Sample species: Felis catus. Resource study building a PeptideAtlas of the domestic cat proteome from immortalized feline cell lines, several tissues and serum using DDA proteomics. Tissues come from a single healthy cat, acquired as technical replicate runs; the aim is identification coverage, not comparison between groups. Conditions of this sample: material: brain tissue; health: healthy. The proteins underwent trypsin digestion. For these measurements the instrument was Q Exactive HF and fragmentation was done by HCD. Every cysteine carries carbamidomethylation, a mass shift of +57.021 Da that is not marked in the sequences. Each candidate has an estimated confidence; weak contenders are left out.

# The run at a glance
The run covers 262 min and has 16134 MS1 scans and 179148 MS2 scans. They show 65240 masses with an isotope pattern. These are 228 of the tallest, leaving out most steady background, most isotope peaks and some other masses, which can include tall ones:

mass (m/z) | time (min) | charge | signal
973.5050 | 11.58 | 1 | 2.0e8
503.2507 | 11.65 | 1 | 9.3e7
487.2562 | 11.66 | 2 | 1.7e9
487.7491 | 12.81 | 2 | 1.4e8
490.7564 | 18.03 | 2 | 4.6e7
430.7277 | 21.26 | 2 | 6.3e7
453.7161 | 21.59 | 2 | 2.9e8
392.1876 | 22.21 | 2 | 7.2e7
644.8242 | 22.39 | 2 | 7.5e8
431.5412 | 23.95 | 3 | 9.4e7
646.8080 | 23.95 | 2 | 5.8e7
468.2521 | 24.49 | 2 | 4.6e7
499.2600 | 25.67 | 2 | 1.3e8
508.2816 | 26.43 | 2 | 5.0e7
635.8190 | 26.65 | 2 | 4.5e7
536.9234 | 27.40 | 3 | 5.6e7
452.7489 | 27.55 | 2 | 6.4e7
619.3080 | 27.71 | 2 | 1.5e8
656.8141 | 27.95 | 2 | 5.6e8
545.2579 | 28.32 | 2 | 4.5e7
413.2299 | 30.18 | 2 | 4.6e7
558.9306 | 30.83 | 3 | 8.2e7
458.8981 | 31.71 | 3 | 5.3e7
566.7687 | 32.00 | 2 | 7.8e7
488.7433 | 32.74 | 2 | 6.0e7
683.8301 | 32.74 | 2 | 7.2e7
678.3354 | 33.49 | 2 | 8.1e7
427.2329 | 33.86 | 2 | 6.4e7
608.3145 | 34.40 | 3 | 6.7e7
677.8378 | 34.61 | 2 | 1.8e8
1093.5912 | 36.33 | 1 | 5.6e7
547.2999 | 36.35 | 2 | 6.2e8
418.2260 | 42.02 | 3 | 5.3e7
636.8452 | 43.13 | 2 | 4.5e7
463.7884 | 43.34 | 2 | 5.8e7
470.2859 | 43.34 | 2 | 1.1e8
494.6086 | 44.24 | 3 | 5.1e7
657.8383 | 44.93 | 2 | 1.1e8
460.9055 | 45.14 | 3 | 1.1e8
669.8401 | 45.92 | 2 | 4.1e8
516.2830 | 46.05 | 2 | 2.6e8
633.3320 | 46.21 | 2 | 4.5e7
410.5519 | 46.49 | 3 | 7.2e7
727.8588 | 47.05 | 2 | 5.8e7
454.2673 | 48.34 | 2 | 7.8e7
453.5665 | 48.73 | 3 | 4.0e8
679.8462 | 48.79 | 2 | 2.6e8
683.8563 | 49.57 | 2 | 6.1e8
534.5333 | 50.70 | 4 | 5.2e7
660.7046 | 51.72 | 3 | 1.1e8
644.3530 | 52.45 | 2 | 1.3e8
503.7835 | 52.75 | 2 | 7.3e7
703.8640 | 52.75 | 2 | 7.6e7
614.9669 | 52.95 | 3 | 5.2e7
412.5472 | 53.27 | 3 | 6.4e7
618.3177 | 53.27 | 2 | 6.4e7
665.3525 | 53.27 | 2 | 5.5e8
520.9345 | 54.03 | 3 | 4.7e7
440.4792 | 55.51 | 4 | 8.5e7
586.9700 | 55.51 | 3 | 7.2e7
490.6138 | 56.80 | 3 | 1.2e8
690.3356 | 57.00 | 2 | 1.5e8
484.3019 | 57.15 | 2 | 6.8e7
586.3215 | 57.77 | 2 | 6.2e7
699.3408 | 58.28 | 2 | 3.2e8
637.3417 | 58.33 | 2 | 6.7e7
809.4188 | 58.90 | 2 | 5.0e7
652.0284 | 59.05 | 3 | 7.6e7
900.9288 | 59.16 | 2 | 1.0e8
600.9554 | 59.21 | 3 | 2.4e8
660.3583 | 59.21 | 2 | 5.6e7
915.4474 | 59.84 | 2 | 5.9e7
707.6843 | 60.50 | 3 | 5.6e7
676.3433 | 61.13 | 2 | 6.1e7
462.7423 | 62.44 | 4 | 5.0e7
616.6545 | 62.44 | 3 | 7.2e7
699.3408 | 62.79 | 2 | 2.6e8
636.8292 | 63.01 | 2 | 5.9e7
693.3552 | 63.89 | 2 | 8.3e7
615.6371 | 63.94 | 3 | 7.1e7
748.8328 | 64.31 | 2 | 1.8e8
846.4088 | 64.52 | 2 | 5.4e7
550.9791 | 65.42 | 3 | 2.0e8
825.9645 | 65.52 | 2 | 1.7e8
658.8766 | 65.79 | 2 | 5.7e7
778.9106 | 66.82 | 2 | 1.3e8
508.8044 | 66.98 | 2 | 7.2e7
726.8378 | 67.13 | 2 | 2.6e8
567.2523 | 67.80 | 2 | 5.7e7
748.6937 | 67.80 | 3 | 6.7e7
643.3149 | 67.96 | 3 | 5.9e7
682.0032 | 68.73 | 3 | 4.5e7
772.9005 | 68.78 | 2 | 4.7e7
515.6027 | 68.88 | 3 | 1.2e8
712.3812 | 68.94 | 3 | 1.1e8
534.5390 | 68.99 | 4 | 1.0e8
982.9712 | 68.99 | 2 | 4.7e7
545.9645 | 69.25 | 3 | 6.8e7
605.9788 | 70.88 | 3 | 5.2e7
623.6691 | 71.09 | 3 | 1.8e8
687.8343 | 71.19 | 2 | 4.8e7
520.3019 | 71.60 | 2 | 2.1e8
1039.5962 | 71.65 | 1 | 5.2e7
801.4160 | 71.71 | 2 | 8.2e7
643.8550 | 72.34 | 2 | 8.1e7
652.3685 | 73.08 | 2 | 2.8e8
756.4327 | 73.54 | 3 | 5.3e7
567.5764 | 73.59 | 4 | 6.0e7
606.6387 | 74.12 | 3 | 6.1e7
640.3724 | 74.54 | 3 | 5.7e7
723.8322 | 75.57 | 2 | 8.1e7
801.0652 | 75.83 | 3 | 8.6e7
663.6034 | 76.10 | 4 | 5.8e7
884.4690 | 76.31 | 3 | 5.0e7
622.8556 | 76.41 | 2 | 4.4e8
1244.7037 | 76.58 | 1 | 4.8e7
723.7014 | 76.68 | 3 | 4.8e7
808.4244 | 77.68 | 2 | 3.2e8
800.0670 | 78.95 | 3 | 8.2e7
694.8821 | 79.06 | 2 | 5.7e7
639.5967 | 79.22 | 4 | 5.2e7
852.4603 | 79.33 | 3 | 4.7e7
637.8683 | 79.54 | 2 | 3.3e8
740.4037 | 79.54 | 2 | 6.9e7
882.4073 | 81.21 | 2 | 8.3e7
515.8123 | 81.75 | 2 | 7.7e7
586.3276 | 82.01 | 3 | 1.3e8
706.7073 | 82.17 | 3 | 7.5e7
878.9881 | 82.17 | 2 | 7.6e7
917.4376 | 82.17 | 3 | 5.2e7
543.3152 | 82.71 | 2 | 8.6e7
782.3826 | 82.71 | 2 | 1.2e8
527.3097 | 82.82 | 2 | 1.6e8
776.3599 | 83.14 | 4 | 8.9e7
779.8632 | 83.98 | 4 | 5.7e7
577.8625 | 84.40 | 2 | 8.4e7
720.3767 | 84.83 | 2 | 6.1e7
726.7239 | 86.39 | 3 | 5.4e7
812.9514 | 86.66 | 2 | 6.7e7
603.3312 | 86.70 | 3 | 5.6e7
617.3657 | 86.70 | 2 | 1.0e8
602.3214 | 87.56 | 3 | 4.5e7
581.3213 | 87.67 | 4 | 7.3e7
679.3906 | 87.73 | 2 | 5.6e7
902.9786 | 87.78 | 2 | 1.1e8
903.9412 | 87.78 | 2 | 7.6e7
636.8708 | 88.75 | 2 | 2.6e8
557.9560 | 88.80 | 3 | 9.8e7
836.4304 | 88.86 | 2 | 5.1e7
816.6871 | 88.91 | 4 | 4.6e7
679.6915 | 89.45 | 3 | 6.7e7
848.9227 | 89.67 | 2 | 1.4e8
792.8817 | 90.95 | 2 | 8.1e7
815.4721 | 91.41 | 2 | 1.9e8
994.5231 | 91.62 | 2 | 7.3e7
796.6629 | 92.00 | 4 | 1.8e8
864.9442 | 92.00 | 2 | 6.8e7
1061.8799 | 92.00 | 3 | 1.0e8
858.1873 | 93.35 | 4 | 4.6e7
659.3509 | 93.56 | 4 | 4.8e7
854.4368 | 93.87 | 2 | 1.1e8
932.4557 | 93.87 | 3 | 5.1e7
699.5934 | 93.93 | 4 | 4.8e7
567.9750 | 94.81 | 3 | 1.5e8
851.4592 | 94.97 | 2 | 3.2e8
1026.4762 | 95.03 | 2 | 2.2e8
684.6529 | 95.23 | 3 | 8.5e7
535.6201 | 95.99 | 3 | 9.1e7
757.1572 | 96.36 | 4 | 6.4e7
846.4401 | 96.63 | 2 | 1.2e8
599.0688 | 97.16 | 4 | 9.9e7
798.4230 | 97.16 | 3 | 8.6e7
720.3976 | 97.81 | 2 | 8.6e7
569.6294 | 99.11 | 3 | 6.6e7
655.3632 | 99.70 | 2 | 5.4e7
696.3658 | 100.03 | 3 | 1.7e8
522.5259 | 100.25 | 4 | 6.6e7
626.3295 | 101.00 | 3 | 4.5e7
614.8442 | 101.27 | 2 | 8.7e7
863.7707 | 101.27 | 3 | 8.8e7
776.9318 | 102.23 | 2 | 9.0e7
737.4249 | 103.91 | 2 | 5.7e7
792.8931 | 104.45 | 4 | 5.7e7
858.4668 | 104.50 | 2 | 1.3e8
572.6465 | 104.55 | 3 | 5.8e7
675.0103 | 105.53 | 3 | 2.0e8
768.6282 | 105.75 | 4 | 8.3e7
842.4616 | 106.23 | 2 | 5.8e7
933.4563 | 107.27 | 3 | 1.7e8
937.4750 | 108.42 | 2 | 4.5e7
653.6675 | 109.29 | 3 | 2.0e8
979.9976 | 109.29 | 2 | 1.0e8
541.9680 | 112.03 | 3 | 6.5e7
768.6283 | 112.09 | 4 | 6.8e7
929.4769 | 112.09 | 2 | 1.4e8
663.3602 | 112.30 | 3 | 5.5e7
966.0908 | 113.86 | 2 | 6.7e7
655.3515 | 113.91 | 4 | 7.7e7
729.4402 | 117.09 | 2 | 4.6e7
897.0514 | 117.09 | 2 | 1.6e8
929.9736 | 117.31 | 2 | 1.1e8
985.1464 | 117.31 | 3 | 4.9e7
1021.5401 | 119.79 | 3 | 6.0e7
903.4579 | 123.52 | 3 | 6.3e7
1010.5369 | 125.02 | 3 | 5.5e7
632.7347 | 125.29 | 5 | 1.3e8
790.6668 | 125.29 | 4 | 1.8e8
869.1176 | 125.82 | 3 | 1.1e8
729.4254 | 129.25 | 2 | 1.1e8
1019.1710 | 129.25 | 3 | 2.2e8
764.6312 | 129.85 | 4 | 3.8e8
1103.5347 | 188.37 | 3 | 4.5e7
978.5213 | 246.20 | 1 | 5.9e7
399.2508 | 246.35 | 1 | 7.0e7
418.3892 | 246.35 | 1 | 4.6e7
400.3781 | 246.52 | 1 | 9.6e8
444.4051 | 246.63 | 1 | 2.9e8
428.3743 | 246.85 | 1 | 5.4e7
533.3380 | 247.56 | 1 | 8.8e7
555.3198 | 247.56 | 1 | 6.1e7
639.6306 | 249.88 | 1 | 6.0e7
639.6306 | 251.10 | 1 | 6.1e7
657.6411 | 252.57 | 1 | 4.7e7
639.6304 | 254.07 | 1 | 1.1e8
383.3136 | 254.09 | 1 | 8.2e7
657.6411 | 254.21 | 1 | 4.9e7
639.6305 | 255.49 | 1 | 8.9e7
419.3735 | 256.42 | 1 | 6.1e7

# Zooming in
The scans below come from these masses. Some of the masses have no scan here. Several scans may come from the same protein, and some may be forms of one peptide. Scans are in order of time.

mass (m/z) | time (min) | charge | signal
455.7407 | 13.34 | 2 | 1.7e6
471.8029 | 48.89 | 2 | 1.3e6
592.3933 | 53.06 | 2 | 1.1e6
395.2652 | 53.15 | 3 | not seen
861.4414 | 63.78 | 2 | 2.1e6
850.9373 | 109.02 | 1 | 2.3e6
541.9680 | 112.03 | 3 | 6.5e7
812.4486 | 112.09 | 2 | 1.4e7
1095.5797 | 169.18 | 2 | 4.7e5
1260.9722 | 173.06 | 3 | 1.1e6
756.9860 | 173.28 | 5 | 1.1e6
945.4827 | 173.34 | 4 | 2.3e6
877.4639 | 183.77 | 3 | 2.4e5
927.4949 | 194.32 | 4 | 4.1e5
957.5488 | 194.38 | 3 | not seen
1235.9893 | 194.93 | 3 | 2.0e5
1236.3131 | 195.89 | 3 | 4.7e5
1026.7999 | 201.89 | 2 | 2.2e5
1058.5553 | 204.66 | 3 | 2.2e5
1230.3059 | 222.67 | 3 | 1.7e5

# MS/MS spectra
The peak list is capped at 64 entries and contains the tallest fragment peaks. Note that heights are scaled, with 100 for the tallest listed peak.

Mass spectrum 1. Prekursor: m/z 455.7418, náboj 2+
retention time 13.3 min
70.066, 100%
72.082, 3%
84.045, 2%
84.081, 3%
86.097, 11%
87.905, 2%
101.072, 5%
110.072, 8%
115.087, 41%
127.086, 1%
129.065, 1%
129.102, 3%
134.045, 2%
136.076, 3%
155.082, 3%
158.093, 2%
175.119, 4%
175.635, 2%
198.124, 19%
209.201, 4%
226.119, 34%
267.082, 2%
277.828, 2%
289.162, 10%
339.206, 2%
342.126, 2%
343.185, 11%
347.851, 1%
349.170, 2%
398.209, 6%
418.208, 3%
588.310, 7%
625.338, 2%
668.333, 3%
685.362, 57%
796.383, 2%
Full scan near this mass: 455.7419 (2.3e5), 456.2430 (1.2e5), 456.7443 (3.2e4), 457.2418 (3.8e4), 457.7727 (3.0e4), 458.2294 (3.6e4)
Assignments:
175.119 y1 +R
289.162 y3 +GG
418.208 y4 +E
588.310 y6 +GL
685.362 y7 +P
343.185 y7^2
226.119 b2 +PQ
158.093 y1-NH3
668.333 y7-NH3
398.209 y8-H2O^2
198.124 a2
127.086 int PG-CO
155.082 int PG
70.066 imm(P)
84.045 imm(E-H2O)
86.097 imm(L/I)
101.072 imm(Q)
What it could be:
1) PQPGLEGGR (99%)
Source protein: Calcium dependent secretion activator (CADPS, A0ABI7XQ34)

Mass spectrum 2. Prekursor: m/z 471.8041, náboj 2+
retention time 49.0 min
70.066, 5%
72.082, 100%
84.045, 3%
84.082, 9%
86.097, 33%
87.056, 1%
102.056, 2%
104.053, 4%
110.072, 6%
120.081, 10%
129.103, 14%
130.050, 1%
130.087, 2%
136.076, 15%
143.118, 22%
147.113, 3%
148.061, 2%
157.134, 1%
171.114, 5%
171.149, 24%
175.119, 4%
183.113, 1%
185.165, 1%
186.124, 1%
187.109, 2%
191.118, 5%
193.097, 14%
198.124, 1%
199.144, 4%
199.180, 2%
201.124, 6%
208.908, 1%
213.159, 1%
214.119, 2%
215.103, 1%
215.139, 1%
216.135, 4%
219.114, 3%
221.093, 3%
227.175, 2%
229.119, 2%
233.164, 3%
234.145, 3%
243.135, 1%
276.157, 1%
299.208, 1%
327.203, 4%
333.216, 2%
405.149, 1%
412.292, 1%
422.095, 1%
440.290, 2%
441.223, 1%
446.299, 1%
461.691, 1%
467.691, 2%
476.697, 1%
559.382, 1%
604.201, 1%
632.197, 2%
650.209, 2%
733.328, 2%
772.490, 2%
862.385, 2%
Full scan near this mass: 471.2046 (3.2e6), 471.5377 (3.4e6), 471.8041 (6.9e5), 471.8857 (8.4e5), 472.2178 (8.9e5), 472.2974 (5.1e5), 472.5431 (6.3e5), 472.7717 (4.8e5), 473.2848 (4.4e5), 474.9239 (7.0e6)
Assignments:
147.113 y1 +K
234.145 y2 +S
333.216 y3 +V
446.299 y4 +L
559.382 y5 +I
772.490 y8 +GGV
171.114 b2 +GL
129.103 y1-H2O
130.087 y1-NH3
216.135 y2-H2O
143.118 a2
185.165 int VI-CO
187.109 int VS
199.180 int IL-CO
213.159 int VI
214.119 int GGV
227.175 int IL
327.203 int LGGV
72.082 imm(V)
84.082 imm(K-NH3)
86.097 imm(L/I)
What it could be:
1) GLGGVILVSK (99%)
Source protein: Isoaspartyl peptidase/L-asparaginase (ASRGL1, A0ABI8ARW8)

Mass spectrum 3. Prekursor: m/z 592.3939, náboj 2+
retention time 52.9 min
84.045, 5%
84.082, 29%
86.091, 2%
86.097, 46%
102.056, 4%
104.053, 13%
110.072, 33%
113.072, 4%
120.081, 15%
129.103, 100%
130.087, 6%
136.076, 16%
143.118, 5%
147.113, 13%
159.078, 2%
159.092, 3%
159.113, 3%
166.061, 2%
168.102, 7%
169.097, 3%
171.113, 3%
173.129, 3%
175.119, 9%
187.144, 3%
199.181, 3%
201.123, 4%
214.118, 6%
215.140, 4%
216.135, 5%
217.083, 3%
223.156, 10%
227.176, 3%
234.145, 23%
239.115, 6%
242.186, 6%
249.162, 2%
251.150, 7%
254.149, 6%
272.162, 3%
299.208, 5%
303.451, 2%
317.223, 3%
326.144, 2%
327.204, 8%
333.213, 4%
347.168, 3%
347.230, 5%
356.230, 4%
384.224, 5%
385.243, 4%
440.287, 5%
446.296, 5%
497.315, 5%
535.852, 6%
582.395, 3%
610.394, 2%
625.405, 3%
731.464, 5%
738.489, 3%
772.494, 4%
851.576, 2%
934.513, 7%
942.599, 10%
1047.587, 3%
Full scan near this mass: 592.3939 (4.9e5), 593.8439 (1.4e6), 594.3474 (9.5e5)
Against scan 2, this peptide measures about 241.18 Da heavier. Recurring here: that scan's y1, y2, y3, y4 and y8.
Assignments:
147.113 y1 +K
234.145 y2 +S
333.213 y3 +V
446.296 y4 +L
772.494 y8
942.599 y10 +GL
535.852 y11^2 +K
242.186 b2 +LK
299.208 b3 +G
625.405 b7
738.489 b8 +I
851.576 b9 +L
129.103 y1-H2O
130.087 y1-NH3
216.135 y2-H2O
214.118 int GGV
327.204 int LGGV
356.230 int KGLG
84.082 imm(K-NH3)
86.097 imm(L/I)
What it could be:
1) LKGLGGVILVSK (99%)
Source protein: Isoaspartyl peptidase/L-asparaginase (ASRGL1, A0ABI8ARW8)

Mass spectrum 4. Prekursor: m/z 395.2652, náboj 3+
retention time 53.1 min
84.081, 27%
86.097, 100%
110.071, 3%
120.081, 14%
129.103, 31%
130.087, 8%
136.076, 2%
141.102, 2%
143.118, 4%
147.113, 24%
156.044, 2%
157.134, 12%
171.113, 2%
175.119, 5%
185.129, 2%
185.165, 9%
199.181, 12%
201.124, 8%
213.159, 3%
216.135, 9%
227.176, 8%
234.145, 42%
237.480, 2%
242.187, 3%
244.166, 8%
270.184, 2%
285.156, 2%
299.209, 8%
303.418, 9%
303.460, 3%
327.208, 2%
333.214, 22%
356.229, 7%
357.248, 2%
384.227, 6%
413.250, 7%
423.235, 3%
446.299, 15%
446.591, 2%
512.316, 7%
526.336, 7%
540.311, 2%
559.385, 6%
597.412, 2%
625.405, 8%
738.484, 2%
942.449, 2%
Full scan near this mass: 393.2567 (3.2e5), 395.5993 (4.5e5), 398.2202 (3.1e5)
Same neutral mass as scan 3, in a different charge state and at about the same time. Recurring here: that scan's b2, b3, b7, b8, y1, y2, y3 and y4.
Assignments:
147.113 y1 +K
234.145 y2 +S
333.214 y3 +V
446.299 y4 +L
559.385 y5 +I
242.187 b2 +LK
299.209 b3 +G
526.336 b6 +LGG
625.405 b7 +V
738.484 b8 +I
129.103 y1-H2O
130.087 y1-NH3
216.135 y2-H2O
141.102 b3-H2O^2
597.412 a7
143.118 int GL-CO
171.113 int GL
185.165 int VI-CO
199.181 int IL-CO
213.159 int VI
227.176 int IL
270.184 int GVI
285.156 int GLGG
356.229 int KGLG
84.081 imm(K-NH3)
86.097 imm(L/I)
What it could be:
1) LKGLGGVILVSK (99%)
Source protein: Isoaspartyl peptidase/L-asparaginase (ASRGL1, A0ABI8ARW8)

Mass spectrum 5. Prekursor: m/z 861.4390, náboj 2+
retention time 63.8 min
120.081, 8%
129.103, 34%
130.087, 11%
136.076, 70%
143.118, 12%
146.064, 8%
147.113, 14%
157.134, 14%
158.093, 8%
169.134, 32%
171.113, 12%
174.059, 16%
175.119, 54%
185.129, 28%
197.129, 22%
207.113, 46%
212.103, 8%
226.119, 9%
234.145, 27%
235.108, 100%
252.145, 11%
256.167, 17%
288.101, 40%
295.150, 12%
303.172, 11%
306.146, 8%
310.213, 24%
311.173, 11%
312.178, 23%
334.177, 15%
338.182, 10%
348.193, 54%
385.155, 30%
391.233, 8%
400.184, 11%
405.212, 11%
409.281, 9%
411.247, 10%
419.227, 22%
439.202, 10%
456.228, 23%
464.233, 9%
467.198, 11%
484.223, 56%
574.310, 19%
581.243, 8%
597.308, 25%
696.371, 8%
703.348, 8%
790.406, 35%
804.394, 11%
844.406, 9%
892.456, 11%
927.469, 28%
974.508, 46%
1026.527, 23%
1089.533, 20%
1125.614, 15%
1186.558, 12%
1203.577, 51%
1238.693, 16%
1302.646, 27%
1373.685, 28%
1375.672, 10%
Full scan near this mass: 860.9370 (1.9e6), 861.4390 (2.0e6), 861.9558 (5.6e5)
Assignments:
147.113 y1 +K
234.145 y2 +S
790.406 y9
927.469 y10 +H
464.233 y10^2
1026.527 y11 +V
1125.614 y12 +V
1238.693 y13 +L
174.059 b1 +(ac)-M
288.101 b2 +N
385.155 b3 +P
484.223 b4 +V
597.308 b5 +L
696.371 b6 +V
1375.672 b14
129.103 y1-H2O
130.087 y1-NH3
467.198 b4-NH3
146.064 a1
456.228 a4
310.213 int PVL
311.173 int NPV
409.281 int PVLV
What it could be:
1) (ac)-MNPVLVVHGGGASNISK (90%)
Source protein: Isoaspartyl peptidase/L-asparaginase (ASRGL1, A0ABI8ARW8)
Probably co-isolated: YAIAVNDLGTEYVHR (2+, m/z 860.93): y1 175.119, b2 235.108, y2 312.178, b3 348.193, y3 411.247, b4 419.227, y4 574.310, y8 974.508, y9 1089.533, y10 1203.577, y11 1302.646, y12 1373.685

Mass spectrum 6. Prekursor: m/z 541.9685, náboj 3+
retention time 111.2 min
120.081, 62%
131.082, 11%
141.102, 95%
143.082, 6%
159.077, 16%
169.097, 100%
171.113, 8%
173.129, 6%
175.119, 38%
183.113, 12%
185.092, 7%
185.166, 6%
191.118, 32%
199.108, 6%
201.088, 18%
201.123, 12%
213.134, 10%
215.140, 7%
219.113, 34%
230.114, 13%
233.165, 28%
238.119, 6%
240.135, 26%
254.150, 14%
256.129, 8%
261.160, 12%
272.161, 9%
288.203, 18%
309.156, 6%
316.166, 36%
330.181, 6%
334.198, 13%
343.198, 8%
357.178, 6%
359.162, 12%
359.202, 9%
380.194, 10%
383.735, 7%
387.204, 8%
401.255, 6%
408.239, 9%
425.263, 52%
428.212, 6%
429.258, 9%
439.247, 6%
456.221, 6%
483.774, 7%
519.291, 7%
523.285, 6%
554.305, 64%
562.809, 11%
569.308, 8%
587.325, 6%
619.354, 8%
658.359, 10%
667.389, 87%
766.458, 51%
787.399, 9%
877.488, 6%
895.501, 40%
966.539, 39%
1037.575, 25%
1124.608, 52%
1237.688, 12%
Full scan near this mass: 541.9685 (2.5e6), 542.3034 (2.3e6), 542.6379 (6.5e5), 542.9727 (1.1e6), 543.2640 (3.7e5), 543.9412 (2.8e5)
Assignments:
175.119 y1 +R
288.203 y2 +L
425.263 y3 +H
213.134 y3^2
554.305 y4 +E
667.389 y5 +L
334.198 y5^2
766.458 y6 +V
383.735 y6^2
895.501 y7 +E
966.539 y8 +A
483.774 y8^2
1037.575 y9 +A
519.291 y9^2
1124.608 y10 +S
562.809 y10^2
1237.688 y11 +L
619.354 y11^2
169.097 b2 +AP
240.135 b3 +A
387.204 b4 +F
587.325 b6 +LS
658.359 b7 +A
408.239 y3-NH3
877.488 y7-H2O
439.247 y7-H2O^2
569.308 b6-H2O
141.102 a2
131.082 int SA-CO
143.082 int AA
159.077 int SA
173.129 int LS-CO
183.113 int LS-H2O
191.118 int AF-CO
201.088 int AE
201.123 int LS
219.113 int AF
230.114 int SAA
233.165 int FL-CO
254.150 int LSA-H2O
261.160 int FL
272.161 int LSA
316.166 int PAF
343.198 int LSAA
380.194 int LEH
120.081 imm(F)
What it could be:
1) APAFLSAAEVLEHLR (99%)
Source protein: Ketimine reductase mu-crystallin (CRYM, A0ABI7YTM2)

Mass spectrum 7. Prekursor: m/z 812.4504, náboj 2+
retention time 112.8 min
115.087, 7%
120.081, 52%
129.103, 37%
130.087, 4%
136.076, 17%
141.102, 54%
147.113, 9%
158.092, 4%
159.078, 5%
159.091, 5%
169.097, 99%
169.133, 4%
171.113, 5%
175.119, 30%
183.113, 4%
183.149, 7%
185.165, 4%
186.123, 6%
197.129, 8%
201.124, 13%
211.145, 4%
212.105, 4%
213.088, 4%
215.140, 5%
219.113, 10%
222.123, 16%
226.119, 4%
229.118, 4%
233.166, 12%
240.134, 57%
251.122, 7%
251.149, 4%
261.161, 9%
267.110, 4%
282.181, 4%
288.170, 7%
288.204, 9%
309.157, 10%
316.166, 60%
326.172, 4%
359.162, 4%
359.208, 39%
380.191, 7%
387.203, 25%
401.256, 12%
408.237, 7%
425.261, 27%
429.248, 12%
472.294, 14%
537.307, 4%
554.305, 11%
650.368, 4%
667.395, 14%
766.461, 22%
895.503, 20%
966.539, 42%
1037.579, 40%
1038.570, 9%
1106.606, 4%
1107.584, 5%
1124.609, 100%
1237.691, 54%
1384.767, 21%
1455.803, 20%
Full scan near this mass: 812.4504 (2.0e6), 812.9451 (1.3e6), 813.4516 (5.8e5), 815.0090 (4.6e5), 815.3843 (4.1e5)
Same neutral mass as scan 6, in a different charge state, but 2 min later. Recurring here: that scan's y4, y5, y6, y7, y8, y9, y10 and y11.
Assignments:
175.119 y1 +R
288.204 y2 +L
425.261 y3 +H
554.305 y4 +E
667.395 y5 +L
766.461 y6 +V
895.503 y7 +E
966.539 y8 +A
1037.579 y9 +A
1124.609 y10 +S
1237.691 y11 +L
1384.767 y12 +F
1455.803 y13 +A
169.097 b2 +AP
240.134 b3 +A
387.203 b4 +F
158.092 y1-NH3
408.237 y3-NH3
650.368 y5-NH3
1106.606 y10-H2O
1107.584 y10-NH3
222.123 b3-H2O
141.102 a2
359.208 a4
159.078 int SA
183.113 int LS-H2O
201.124 int LS
219.113 int AF
229.118 int EV
233.166 int FL-CO
251.149 int HL
261.161 int FL
267.110 int EH
316.166 int PAF
380.191 int LEH
429.248 int PAFL
120.081 imm(F)
What it could be:
1) APAFLSAAEVLEHLR (99%)
Source protein: Ketimine reductase mu-crystallin (CRYM, A0ABI7YTM2)

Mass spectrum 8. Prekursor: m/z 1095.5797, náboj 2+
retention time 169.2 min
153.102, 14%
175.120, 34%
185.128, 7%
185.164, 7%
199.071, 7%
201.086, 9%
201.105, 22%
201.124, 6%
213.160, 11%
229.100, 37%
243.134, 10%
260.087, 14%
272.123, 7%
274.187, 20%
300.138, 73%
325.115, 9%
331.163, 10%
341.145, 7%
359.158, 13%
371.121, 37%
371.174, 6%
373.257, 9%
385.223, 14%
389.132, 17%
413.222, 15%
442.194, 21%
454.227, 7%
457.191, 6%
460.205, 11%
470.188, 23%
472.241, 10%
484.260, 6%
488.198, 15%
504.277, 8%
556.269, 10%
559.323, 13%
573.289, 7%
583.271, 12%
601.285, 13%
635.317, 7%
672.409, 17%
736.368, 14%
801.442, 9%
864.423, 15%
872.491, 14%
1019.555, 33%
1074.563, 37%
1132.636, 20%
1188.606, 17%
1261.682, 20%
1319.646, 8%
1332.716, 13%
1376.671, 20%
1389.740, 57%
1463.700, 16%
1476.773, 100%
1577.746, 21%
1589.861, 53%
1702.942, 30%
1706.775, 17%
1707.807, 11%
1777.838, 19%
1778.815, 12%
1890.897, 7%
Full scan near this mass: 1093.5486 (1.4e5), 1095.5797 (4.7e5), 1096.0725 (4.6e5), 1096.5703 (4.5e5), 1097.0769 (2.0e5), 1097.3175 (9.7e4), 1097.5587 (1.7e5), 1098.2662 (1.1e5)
Assignments:
175.120 y1 +R
274.187 y2 +V
373.257 y3 +V
559.323 y5 +GE
672.409 y6 +L
801.442 y7 +E
872.491 y8 +A
1019.555 y9 +F
1132.636 y10 +I
1261.682 y11 +E
1332.716 y12 +A
1389.740 y13 +G
1476.773 y14 +S
1589.861 y15 +L
1702.942 y16 +L
389.132 b4
488.198 b5 +V
601.285 b6 +L
199.071 b2-H2O
371.121 b4-H2O
470.188 b5-H2O
583.271 b6-H2O
460.205 a5
573.289 a6
185.164 int VL-CO
201.086 int AE
201.124 int LS
213.160 int VL
243.134 int EI
260.087 int SGD
272.123 int GDV
359.158 int SGDV
What it could be:
1) ESGDVLLSGAEIFAELGEVVR (99%)
Source protein: Ketimine reductase mu-crystallin (CRYM, A0ABI7YTM2)

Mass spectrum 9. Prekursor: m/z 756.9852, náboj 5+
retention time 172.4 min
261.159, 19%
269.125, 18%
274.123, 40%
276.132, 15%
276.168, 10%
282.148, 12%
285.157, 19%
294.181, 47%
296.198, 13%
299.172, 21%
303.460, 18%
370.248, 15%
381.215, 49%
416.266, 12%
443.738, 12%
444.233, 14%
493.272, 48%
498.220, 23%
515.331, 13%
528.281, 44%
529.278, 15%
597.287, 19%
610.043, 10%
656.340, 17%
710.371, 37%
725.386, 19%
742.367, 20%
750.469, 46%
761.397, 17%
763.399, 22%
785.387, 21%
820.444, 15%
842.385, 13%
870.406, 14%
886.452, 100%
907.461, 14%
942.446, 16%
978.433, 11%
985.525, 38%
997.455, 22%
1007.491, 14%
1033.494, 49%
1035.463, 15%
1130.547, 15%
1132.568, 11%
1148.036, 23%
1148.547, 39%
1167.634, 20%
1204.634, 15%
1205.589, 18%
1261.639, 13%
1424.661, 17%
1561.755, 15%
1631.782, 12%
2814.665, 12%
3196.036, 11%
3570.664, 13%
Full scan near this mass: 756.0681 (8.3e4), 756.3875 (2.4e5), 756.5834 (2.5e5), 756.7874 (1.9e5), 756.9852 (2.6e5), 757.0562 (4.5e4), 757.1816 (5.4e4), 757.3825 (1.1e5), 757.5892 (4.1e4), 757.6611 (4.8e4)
Assignments:
294.181 y2 +FK
381.215 y3 +S
528.281 y4 +F
656.340 y5 +Q
785.387 y6 +E
1033.494 y8 +FT
1132.568 y9 +V
1424.661 y11 +YE
1148.036 y20^2
261.159 b2 +FL
443.738 b8^2
985.525 b9 +V
493.272 b9^2
276.168 y2-H2O
997.455 y16-NH3^2
274.123 int LC
276.132 int QF
285.157 int GVQ
299.172 int VQA
498.220 int PPSSE
597.287 int PPSSEV
1148.547 y20^2 M+1
What it could be:
1) FLKPPSSEVLCILGAGVQAYSHYEVFTEQFSFK picked at isotope +2 (85%)
Source protein: Ketimine reductase mu-crystallin (CRYM, A0ABI7YTM2)

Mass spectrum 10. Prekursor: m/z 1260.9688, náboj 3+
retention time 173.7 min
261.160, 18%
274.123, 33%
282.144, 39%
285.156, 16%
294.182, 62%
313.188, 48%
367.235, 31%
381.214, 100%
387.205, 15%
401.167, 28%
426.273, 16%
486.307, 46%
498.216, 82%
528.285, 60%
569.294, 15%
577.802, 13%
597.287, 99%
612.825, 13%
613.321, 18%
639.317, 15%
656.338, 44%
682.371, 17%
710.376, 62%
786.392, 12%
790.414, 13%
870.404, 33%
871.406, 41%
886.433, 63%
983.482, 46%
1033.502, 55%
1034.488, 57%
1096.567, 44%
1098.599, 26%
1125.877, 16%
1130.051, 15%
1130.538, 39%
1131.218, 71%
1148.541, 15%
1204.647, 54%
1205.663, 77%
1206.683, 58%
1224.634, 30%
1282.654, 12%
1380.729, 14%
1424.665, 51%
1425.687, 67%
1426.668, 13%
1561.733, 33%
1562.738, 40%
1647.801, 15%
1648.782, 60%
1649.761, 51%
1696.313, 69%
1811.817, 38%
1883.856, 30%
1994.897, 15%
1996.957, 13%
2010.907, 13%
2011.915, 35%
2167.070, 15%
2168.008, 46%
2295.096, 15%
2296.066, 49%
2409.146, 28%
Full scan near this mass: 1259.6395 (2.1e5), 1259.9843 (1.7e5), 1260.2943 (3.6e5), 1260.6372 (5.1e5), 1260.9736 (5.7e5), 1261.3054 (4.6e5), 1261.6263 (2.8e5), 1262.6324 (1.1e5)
Assignments:
294.182 y2 +FK
381.214 y3 +S
528.285 y4 +F
656.338 y5 +Q
886.433 y7 +TE
1033.502 y8 +F
1424.665 y11 +YEV
1561.733 y12 +H
1648.782 y13 +S
1811.817 y14 +Y
2011.915 y16 +Q(deam)A
2168.008 y18 +GV
2296.066 y20 +GA
1148.541 y20^2
2409.146 y21 +L
1647.801 y29^2
1696.313 y30^2 +P
1131.218 y30^3
261.160 b2 +FL
486.307 b4 +KP
639.317 y5-NH3
1994.897 y16-NH3
282.144 int PPS
285.156 int GAGV
387.205 int LCI
401.167 int PSSE
597.287 int PPSSEV
613.321 int PSSEVL
1562.738 y12 M+1
What it could be:
1) FLKPPSSEVLCILGAGVQ(deam)AYSHYEVFTEQFSFK picked at isotope +1 (90%)
Source protein: Ketimine reductase mu-crystallin (CRYM, A0ABI7YTM2)

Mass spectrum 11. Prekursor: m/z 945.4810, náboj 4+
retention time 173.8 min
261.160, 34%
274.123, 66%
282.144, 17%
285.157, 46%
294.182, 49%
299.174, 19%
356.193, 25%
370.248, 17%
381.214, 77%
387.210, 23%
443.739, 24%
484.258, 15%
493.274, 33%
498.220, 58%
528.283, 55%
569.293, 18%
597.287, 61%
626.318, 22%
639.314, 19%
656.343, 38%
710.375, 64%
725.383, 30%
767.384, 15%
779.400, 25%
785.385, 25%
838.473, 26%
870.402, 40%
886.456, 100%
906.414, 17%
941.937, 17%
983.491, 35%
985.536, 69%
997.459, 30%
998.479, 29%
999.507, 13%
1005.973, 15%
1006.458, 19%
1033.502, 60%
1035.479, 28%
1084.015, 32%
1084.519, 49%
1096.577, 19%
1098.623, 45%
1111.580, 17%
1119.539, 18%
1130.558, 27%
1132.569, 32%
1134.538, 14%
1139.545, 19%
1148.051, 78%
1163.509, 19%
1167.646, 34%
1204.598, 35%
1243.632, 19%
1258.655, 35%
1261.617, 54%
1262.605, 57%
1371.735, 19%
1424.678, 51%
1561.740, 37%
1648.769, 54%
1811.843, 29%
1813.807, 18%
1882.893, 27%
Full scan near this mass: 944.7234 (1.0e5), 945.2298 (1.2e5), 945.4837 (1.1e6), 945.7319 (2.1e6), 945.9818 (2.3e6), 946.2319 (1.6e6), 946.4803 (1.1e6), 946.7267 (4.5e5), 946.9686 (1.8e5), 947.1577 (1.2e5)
Assignments:
294.182 y2 +FK
381.214 y3 +S
528.283 y4 +F
656.343 y5 +Q
785.385 y6 +E
1033.502 y8 +FT
1132.569 y9 +V
1261.617 y10 +E
1424.678 y11 +Y
1561.740 y12 +H
1648.769 y13 +S
1811.843 y14 +Y
906.414 y14^2
1882.893 y15 +A
941.937 y15^2
1005.973 y16^2 +Q
1084.015 y18^2 +GV
1119.539 y19^2 +A
1148.051 y20^2 +G
1204.598 y21^2 +L
261.160 b2 +FL
443.739 b8^2
985.536 b9 +V
493.274 b9^2
1098.623 b10 +L
1258.655 b11 +C
1371.735 b12 +I
639.314 y5-NH3
767.384 y6-H2O
997.459 y16-NH3^2
274.123 int LC
282.144 int PPS
285.157 int GVQ
299.174 int VQA
356.193 int AGVQ
387.210 int LCI
498.220 int PPSSE
597.287 int PPSSEV
1084.519 y18^2 M+1
What it could be:
1) FLKPPSSEVLCILGAGVQAYSHYEVFTEQFSFK (99%)
Source protein: Ketimine reductase mu-crystallin (CRYM, A0ABI7YTM2)

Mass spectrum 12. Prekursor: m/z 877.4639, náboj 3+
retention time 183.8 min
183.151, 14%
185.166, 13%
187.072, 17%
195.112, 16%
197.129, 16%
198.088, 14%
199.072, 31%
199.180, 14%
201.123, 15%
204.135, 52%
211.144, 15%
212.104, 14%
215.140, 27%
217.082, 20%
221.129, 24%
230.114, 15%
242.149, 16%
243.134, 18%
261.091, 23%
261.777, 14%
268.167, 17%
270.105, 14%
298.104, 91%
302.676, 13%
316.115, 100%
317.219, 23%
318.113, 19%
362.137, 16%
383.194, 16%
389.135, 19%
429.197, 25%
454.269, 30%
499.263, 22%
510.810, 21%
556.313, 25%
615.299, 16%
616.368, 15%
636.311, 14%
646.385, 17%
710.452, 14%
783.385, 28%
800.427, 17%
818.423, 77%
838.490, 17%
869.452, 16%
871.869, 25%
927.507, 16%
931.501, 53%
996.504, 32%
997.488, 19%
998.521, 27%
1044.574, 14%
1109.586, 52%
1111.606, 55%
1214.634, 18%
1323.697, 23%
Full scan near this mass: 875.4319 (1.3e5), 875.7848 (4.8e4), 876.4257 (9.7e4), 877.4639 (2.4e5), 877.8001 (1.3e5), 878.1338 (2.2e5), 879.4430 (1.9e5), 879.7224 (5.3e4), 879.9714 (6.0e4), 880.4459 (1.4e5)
Assignments:
204.135 y2 +GK
317.219 y3 +L
646.385 y6 +DTL
818.423 y8 +GD
931.501 y9 +L
1044.574 y10 +I
996.504 y19^2
211.144 b2 +LP
710.452 b7
838.490 b8 +Q
998.521 b9 +C
1111.606 b10 +L
800.427 y8-H2O
183.151 a2
318.113 int MEG
What it could be:
1) LPLTTLAQCLMEGSAILGDDTLLGK (99%)
Source protein: Rho GTPase activating protein 44 (ARHGAP44, A0ABI7ZZM8)

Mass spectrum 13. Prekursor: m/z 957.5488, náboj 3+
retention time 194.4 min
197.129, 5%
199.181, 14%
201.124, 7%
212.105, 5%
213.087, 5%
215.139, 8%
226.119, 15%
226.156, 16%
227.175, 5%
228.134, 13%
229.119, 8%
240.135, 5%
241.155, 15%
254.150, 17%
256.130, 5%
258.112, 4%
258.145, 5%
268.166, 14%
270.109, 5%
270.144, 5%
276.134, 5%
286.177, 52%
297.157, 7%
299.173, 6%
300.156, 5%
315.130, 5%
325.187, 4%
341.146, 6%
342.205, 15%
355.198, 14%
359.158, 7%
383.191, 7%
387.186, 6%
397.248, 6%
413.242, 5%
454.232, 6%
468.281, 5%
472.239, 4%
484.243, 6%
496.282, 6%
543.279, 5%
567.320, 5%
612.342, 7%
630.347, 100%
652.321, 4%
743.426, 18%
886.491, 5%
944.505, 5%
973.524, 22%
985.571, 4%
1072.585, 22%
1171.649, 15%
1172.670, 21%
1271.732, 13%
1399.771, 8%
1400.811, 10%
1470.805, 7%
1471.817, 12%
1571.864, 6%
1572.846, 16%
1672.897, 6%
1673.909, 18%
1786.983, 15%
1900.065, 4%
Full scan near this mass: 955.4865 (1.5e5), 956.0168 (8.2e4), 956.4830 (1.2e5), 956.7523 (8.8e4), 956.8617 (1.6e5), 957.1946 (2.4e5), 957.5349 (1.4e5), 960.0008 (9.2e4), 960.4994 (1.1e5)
Assignments: -
What it could be: unidentified

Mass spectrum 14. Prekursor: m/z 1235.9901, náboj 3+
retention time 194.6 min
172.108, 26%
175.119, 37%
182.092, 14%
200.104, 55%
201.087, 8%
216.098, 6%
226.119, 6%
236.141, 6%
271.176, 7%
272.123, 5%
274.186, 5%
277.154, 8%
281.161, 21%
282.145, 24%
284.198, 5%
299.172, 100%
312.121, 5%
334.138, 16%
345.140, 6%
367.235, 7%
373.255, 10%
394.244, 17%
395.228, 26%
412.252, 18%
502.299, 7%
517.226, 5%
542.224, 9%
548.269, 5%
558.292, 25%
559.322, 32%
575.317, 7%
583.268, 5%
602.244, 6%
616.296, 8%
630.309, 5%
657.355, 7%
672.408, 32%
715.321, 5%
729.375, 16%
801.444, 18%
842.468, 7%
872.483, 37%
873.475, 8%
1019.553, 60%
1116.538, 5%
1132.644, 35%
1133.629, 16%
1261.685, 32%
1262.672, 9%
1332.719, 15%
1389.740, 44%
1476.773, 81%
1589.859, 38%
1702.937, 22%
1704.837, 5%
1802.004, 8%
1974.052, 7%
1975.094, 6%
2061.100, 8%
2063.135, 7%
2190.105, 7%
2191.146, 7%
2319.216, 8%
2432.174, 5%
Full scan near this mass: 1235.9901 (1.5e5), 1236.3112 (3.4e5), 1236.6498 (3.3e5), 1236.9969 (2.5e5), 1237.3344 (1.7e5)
Relative to scan 8, the neutral mass is about 1515.80 Da heavier. The peaks in common include scan 8's y9, y10, y11, y12, y13, y14, y15 and y16.
Assignments:
175.119 y1 +R
274.186 y2 +V
373.255 y3 +V
502.299 y4 +E
559.322 y5 +G
672.408 y6 +L
801.444 y7 +E
872.483 y8 +A
1019.553 y9 +F
1132.644 y10 +I
1261.685 y11 +E
1332.719 y12 +A
1389.740 y13 +G
1476.773 y14 +S
1589.859 y15 +L
1702.937 y16 +L
1802.004 y17 +V
1974.052 y19 +GD
2061.100 y20 +S
2190.105 y21 +E
200.104 b2 +QA
299.172 b3 +V
412.252 b4 +L
575.317 b5 +Y
182.092 b2-H2O
281.161 b3-H2O
282.145 b3-NH3
394.244 b4-H2O
395.228 b4-NH3
558.292 b5-NH3
657.355 b6-NH3
1116.538 b10-NH3
172.108 a2
271.176 a3
201.087 int EA
216.098 int SQ
272.123 int EAA
277.154 int LY
284.198 int AVL
345.140 int SQE
What it could be:
1) QAVLYVDSQEAALKESGDVLLSGAEIFAELGEVVR (99%)
Source protein: Ketimine reductase mu-crystallin (CRYM, A0ABI7YTM2)

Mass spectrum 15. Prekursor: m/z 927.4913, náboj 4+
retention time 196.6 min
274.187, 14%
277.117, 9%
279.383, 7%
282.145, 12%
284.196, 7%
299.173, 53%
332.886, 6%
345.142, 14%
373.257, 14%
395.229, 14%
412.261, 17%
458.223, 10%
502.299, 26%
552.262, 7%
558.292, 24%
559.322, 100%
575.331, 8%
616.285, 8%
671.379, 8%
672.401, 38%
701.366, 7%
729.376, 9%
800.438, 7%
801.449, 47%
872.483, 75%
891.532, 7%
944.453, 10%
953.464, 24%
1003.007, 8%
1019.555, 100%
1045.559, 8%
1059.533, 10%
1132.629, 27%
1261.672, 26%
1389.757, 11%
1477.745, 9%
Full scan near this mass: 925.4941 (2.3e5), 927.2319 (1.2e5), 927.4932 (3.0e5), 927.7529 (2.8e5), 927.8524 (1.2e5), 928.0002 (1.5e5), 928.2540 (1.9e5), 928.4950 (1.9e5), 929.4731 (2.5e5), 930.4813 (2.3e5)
Assignments:
274.187 y2 +VR
373.257 y3 +V
502.299 y4 +E
559.322 y5 +G
672.401 y6 +L
801.449 y7 +E
872.483 y8 +A
1019.555 y9 +F
1132.629 y10 +I
1261.672 y11 +E
1389.757 y13 +GA
299.173 b3 +QAV
412.261 b4 +L
282.145 b3-NH3
395.229 b4-NH3
558.292 b5-NH3
944.453 b18-NH3^2
284.196 int AVL
345.142 int SQE
What it could be:
1) QAVLYVDSQEAALKESGDVLLSGAEIFAELGEVVR picked at isotope +1 (50%)
2) QAVLYVDSQ(deam)EAALKESGDVLLSGAEIFAELGEVVR (30%)
Deamidation and a 13C precursor both add about 1 Da.
Source protein: Ketimine reductase mu-crystallin (CRYM, A0ABI7YTM2), if the peptide is right

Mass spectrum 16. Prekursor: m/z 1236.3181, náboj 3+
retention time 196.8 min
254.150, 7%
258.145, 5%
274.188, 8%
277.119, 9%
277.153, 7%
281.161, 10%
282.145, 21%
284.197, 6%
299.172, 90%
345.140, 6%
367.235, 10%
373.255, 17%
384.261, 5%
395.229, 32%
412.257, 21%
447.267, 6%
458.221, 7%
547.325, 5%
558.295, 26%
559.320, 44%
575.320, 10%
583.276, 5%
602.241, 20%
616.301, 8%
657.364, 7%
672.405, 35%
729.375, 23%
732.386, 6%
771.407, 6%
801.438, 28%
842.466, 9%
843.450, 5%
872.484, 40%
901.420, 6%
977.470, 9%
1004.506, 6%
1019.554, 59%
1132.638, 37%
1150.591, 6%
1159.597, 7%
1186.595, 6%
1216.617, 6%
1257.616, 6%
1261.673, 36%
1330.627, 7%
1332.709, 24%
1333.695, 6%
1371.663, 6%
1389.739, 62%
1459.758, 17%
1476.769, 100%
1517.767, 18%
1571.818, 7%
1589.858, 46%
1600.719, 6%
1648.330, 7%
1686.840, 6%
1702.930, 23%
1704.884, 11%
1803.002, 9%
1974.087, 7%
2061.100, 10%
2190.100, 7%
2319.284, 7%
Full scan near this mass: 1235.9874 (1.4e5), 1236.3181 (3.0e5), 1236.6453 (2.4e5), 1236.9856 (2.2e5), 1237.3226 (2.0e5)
Assignments:
274.188 y2 +VR
373.255 y3 +V
559.320 y5 +GE
672.405 y6 +L
801.438 y7 +E
872.484 y8 +A
1019.554 y9 +F
1132.638 y10 +I
1261.673 y11 +E
1332.709 y12 +A
1389.739 y13 +G
1476.769 y14 +S
1589.858 y15 +L
1702.930 y16 +L
2061.100 y20
299.172 b3 +QAV
412.257 b4 +L
575.320 b5 +Y
1004.506 b9
1517.767 b29^2
1459.758 y14-NH3
843.450 y16-NH3^2
281.161 b3-H2O
282.145 b3-NH3
395.229 b4-NH3
558.295 b5-NH3
657.364 b6-NH3
771.407 b7-H2O
1257.616 b12-H2O
1371.663 b13-NH3
1150.591 b22-NH3^2
384.261 a4
547.325 a5
258.145 int KE
277.153 int LY
284.197 int AVL
345.140 int SQE
What it could be:
1) QAVLYVDSQEAALKESGDVLLSGAEIFAELGEVVR picked at isotope +1 (65%)
Source protein: Ketimine reductase mu-crystallin (CRYM, A0ABI7YTM2), if the peptide is right

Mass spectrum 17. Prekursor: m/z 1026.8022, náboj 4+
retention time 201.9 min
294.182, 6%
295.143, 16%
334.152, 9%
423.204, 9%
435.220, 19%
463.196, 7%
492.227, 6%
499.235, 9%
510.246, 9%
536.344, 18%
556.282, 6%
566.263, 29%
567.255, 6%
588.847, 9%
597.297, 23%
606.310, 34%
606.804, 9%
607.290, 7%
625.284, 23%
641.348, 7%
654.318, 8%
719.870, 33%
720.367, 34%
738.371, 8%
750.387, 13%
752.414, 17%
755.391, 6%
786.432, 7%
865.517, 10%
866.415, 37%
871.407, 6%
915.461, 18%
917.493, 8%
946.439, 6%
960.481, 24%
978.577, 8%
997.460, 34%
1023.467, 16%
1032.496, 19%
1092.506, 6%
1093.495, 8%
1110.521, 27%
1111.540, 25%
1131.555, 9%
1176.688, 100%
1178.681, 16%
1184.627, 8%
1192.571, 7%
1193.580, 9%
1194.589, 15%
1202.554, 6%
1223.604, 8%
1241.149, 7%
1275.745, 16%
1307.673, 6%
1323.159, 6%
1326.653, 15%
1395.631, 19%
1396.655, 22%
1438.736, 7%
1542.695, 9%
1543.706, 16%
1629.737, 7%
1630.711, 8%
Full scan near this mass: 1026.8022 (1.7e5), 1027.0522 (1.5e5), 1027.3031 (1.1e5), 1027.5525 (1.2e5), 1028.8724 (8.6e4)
Assignments:
536.344 y4
752.414 y6 +TD
865.517 y7 +L
978.577 y8 +L
1176.688 y10 +PT
588.847 y10^2
1275.745 y11 +V
1184.627 y20^2
1241.149 y21^2 +L
625.284 int PPSVED
641.348 int PTLLTD
What it could be:
1) ALPPSVEDLQMLTNILFAMKEDNEKVPTLLTDYILK picked at isotope +1 (50%)
2) ALPPSVEDLQMLTN(deam)ILFAMKEDNEKVPTLLTDYILK (5%)
Deamidation and a 13C precursor both add about 1 Da.
Source protein: Fasciculation and elongation protein zeta 1 (FEZ1, A0ABI7ZKE5), if the peptide is right

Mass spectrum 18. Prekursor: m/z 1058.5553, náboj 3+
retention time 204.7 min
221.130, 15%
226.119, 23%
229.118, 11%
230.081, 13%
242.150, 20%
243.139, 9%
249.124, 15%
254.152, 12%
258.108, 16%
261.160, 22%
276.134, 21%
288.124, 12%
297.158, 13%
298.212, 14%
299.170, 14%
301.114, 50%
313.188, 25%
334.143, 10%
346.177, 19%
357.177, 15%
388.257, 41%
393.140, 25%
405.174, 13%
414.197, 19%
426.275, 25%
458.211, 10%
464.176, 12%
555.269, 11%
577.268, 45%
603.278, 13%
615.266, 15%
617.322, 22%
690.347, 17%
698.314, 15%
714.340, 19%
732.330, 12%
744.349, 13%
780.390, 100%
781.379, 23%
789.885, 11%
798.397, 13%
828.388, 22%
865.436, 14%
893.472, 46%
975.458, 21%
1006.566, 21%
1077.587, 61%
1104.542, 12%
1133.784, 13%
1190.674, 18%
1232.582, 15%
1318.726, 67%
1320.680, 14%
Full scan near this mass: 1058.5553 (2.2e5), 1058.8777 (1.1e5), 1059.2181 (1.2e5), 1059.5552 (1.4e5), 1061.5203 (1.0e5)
Assignments:
388.257 y4
617.322 y6 +ND
780.390 y7 +Y
893.472 y8 +I
1006.566 y9 +L
1077.587 y10 +A
1190.674 y11 +L
1318.726 y13 +GA
615.266 b5
714.340 b6 +V
828.388 b7 +N
975.458 b8 +F
698.314 b11^2 +QEY
243.139 y5-H2O^2
226.119 b2-NH3
221.130 int TF-CO
229.118 int EV
242.150 int LGA
249.124 int TF
258.108 int QE
261.160 int FL
276.134 int FQ
298.212 int LAL
301.114 int NDA
313.188 int GALA
357.177 int QEV
393.140 int YND
405.174 int FQE
414.197 int NDAL
464.176 int YNDA
What it could be:
1) NKDQEVNFQEYVTFLGALALIYNDALKG (90%)
Source protein: Protein S100 (S100A6, A0ABI7WQN5)

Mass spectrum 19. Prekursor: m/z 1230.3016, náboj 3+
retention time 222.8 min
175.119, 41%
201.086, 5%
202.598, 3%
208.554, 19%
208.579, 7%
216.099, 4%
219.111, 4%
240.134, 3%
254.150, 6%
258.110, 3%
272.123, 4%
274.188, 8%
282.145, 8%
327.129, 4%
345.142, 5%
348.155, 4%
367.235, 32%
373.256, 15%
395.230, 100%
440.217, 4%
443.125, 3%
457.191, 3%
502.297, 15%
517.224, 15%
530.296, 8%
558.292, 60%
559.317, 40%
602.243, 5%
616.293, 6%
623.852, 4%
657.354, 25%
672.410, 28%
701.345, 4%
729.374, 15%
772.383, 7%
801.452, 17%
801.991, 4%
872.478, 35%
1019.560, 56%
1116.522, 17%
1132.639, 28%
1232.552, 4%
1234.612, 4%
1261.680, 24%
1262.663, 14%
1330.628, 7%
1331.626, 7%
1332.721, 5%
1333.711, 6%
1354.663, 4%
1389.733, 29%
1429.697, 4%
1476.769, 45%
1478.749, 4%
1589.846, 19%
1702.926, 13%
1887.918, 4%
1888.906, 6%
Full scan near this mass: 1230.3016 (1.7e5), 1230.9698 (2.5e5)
Against scan 14, this peptide measures about 17.07 Da lighter. Recurring here: that scan's y9, y10, y11, y12, y13, y14, y15 and y16.
Assignments:
175.119 y1 +R
274.188 y2 +V
373.256 y3 +V
502.297 y4 +E
559.317 y5 +G
672.410 y6 +L
801.452 y7 +E
872.478 y8 +A
1019.560 y9 +F
1132.639 y10 +I
1261.680 y11 +E
1332.721 y12 +A
1389.733 y13 +G
1476.769 y14 +S
1589.846 y15 +L
1702.926 y16 +L
282.145 b3 +(pyro)-QAV
395.230 b4 +L
558.292 b5 +Y
657.354 b6 +V
772.383 b7 +D
1116.522 b10 +SQE
1887.918 b18
1354.663 b13-NH3
254.150 a3
367.235 a4
530.296 a5
201.086 int EA
216.099 int SQ
219.111 int FA
258.110 int QE
272.123 int EAA
327.129 int SQE-H2O
345.142 int SQE
348.155 int FAE
1888.906 b18 M+1
What it could be:
1) (pyro)-QAVLYVDSQEAALKESGDVLLSGAEIFAELGEVVR (99%)
Source protein: Ketimine reductase mu-crystallin (CRYM, A0ABI7YTM2)

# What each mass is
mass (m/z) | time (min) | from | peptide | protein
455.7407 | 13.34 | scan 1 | PQPGLEGGR | CADPS
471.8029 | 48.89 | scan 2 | GLGGVILVSK | ASRGL1
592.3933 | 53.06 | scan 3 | LKGLGGVILVSK | ASRGL1
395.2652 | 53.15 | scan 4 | LKGLGGVILVSK | ASRGL1
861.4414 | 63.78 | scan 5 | (ac)-MNPVLVVHGGGASNISK | ASRGL1
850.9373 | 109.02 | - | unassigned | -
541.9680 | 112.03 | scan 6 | APAFLSAAEVLEHLR | CRYM
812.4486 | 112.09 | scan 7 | APAFLSAAEVLEHLR | CRYM
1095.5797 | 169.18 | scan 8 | ESGDVLLSGAEIFAELGEVVR | CRYM
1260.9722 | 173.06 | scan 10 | FLKPPSSEVLCILGAGVQ(deam)AYSHYEVFTEQFSFK picked at isotope +1 | CRYM
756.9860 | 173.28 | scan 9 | FLKPPSSEVLCILGAGVQAYSHYEVFTEQFSFK picked at isotope +2 | CRYM
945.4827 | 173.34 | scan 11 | FLKPPSSEVLCILGAGVQAYSHYEVFTEQFSFK | CRYM
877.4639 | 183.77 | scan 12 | LPLTTLAQCLMEGSAILGDDTLLGK | ARHGAP44
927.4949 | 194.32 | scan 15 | QAVLYVDSQEAALKESGDVLLSGAEIFAELGEVVR picked at isotope +1 (only a guess) | CRYM, if the peptide is right
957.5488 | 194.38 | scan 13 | unassigned | -
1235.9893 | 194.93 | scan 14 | QAVLYVDSQEAALKESGDVLLSGAEIFAELGEVVR | CRYM
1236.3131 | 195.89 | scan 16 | QAVLYVDSQEAALKESGDVLLSGAEIFAELGEVVR picked at isotope +1 (uncertain) | CRYM, if the peptide is right
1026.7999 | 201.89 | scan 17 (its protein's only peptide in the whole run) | ALPPSVEDLQMLTNILFAMKEDNEKVPTLLTDYILK picked at isotope +1 (uncertain) | FEZ1, if the peptide is right (rests on one peptide)
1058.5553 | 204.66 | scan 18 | NKDQEVNFQEYVTFLGALALIYNDALKG | S100A6
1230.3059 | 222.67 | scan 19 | (pyro)-QAVLYVDSQEAALKESGDVLLSGAEIFAELGEVVR | CRYM

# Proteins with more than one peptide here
- Scans 2, 3, 4 and 5: 3 peptides of Isoaspartyl peptidase/L-asparaginase (ASRGL1, A0ABI8ARW8). These scans cover residues 176-192 and 434-445 of its 483 residues.
- Scans 6, 7, 8, 9, 10, 11, 14 and 19: 4 peptides of Ketimine reductase mu-crystallin (CRYM, A0ABI7YTM2). These scans cover residues 4-18, 130-162 and 243-277 of its 314 residues. Scans 15 and 16 may belong here too.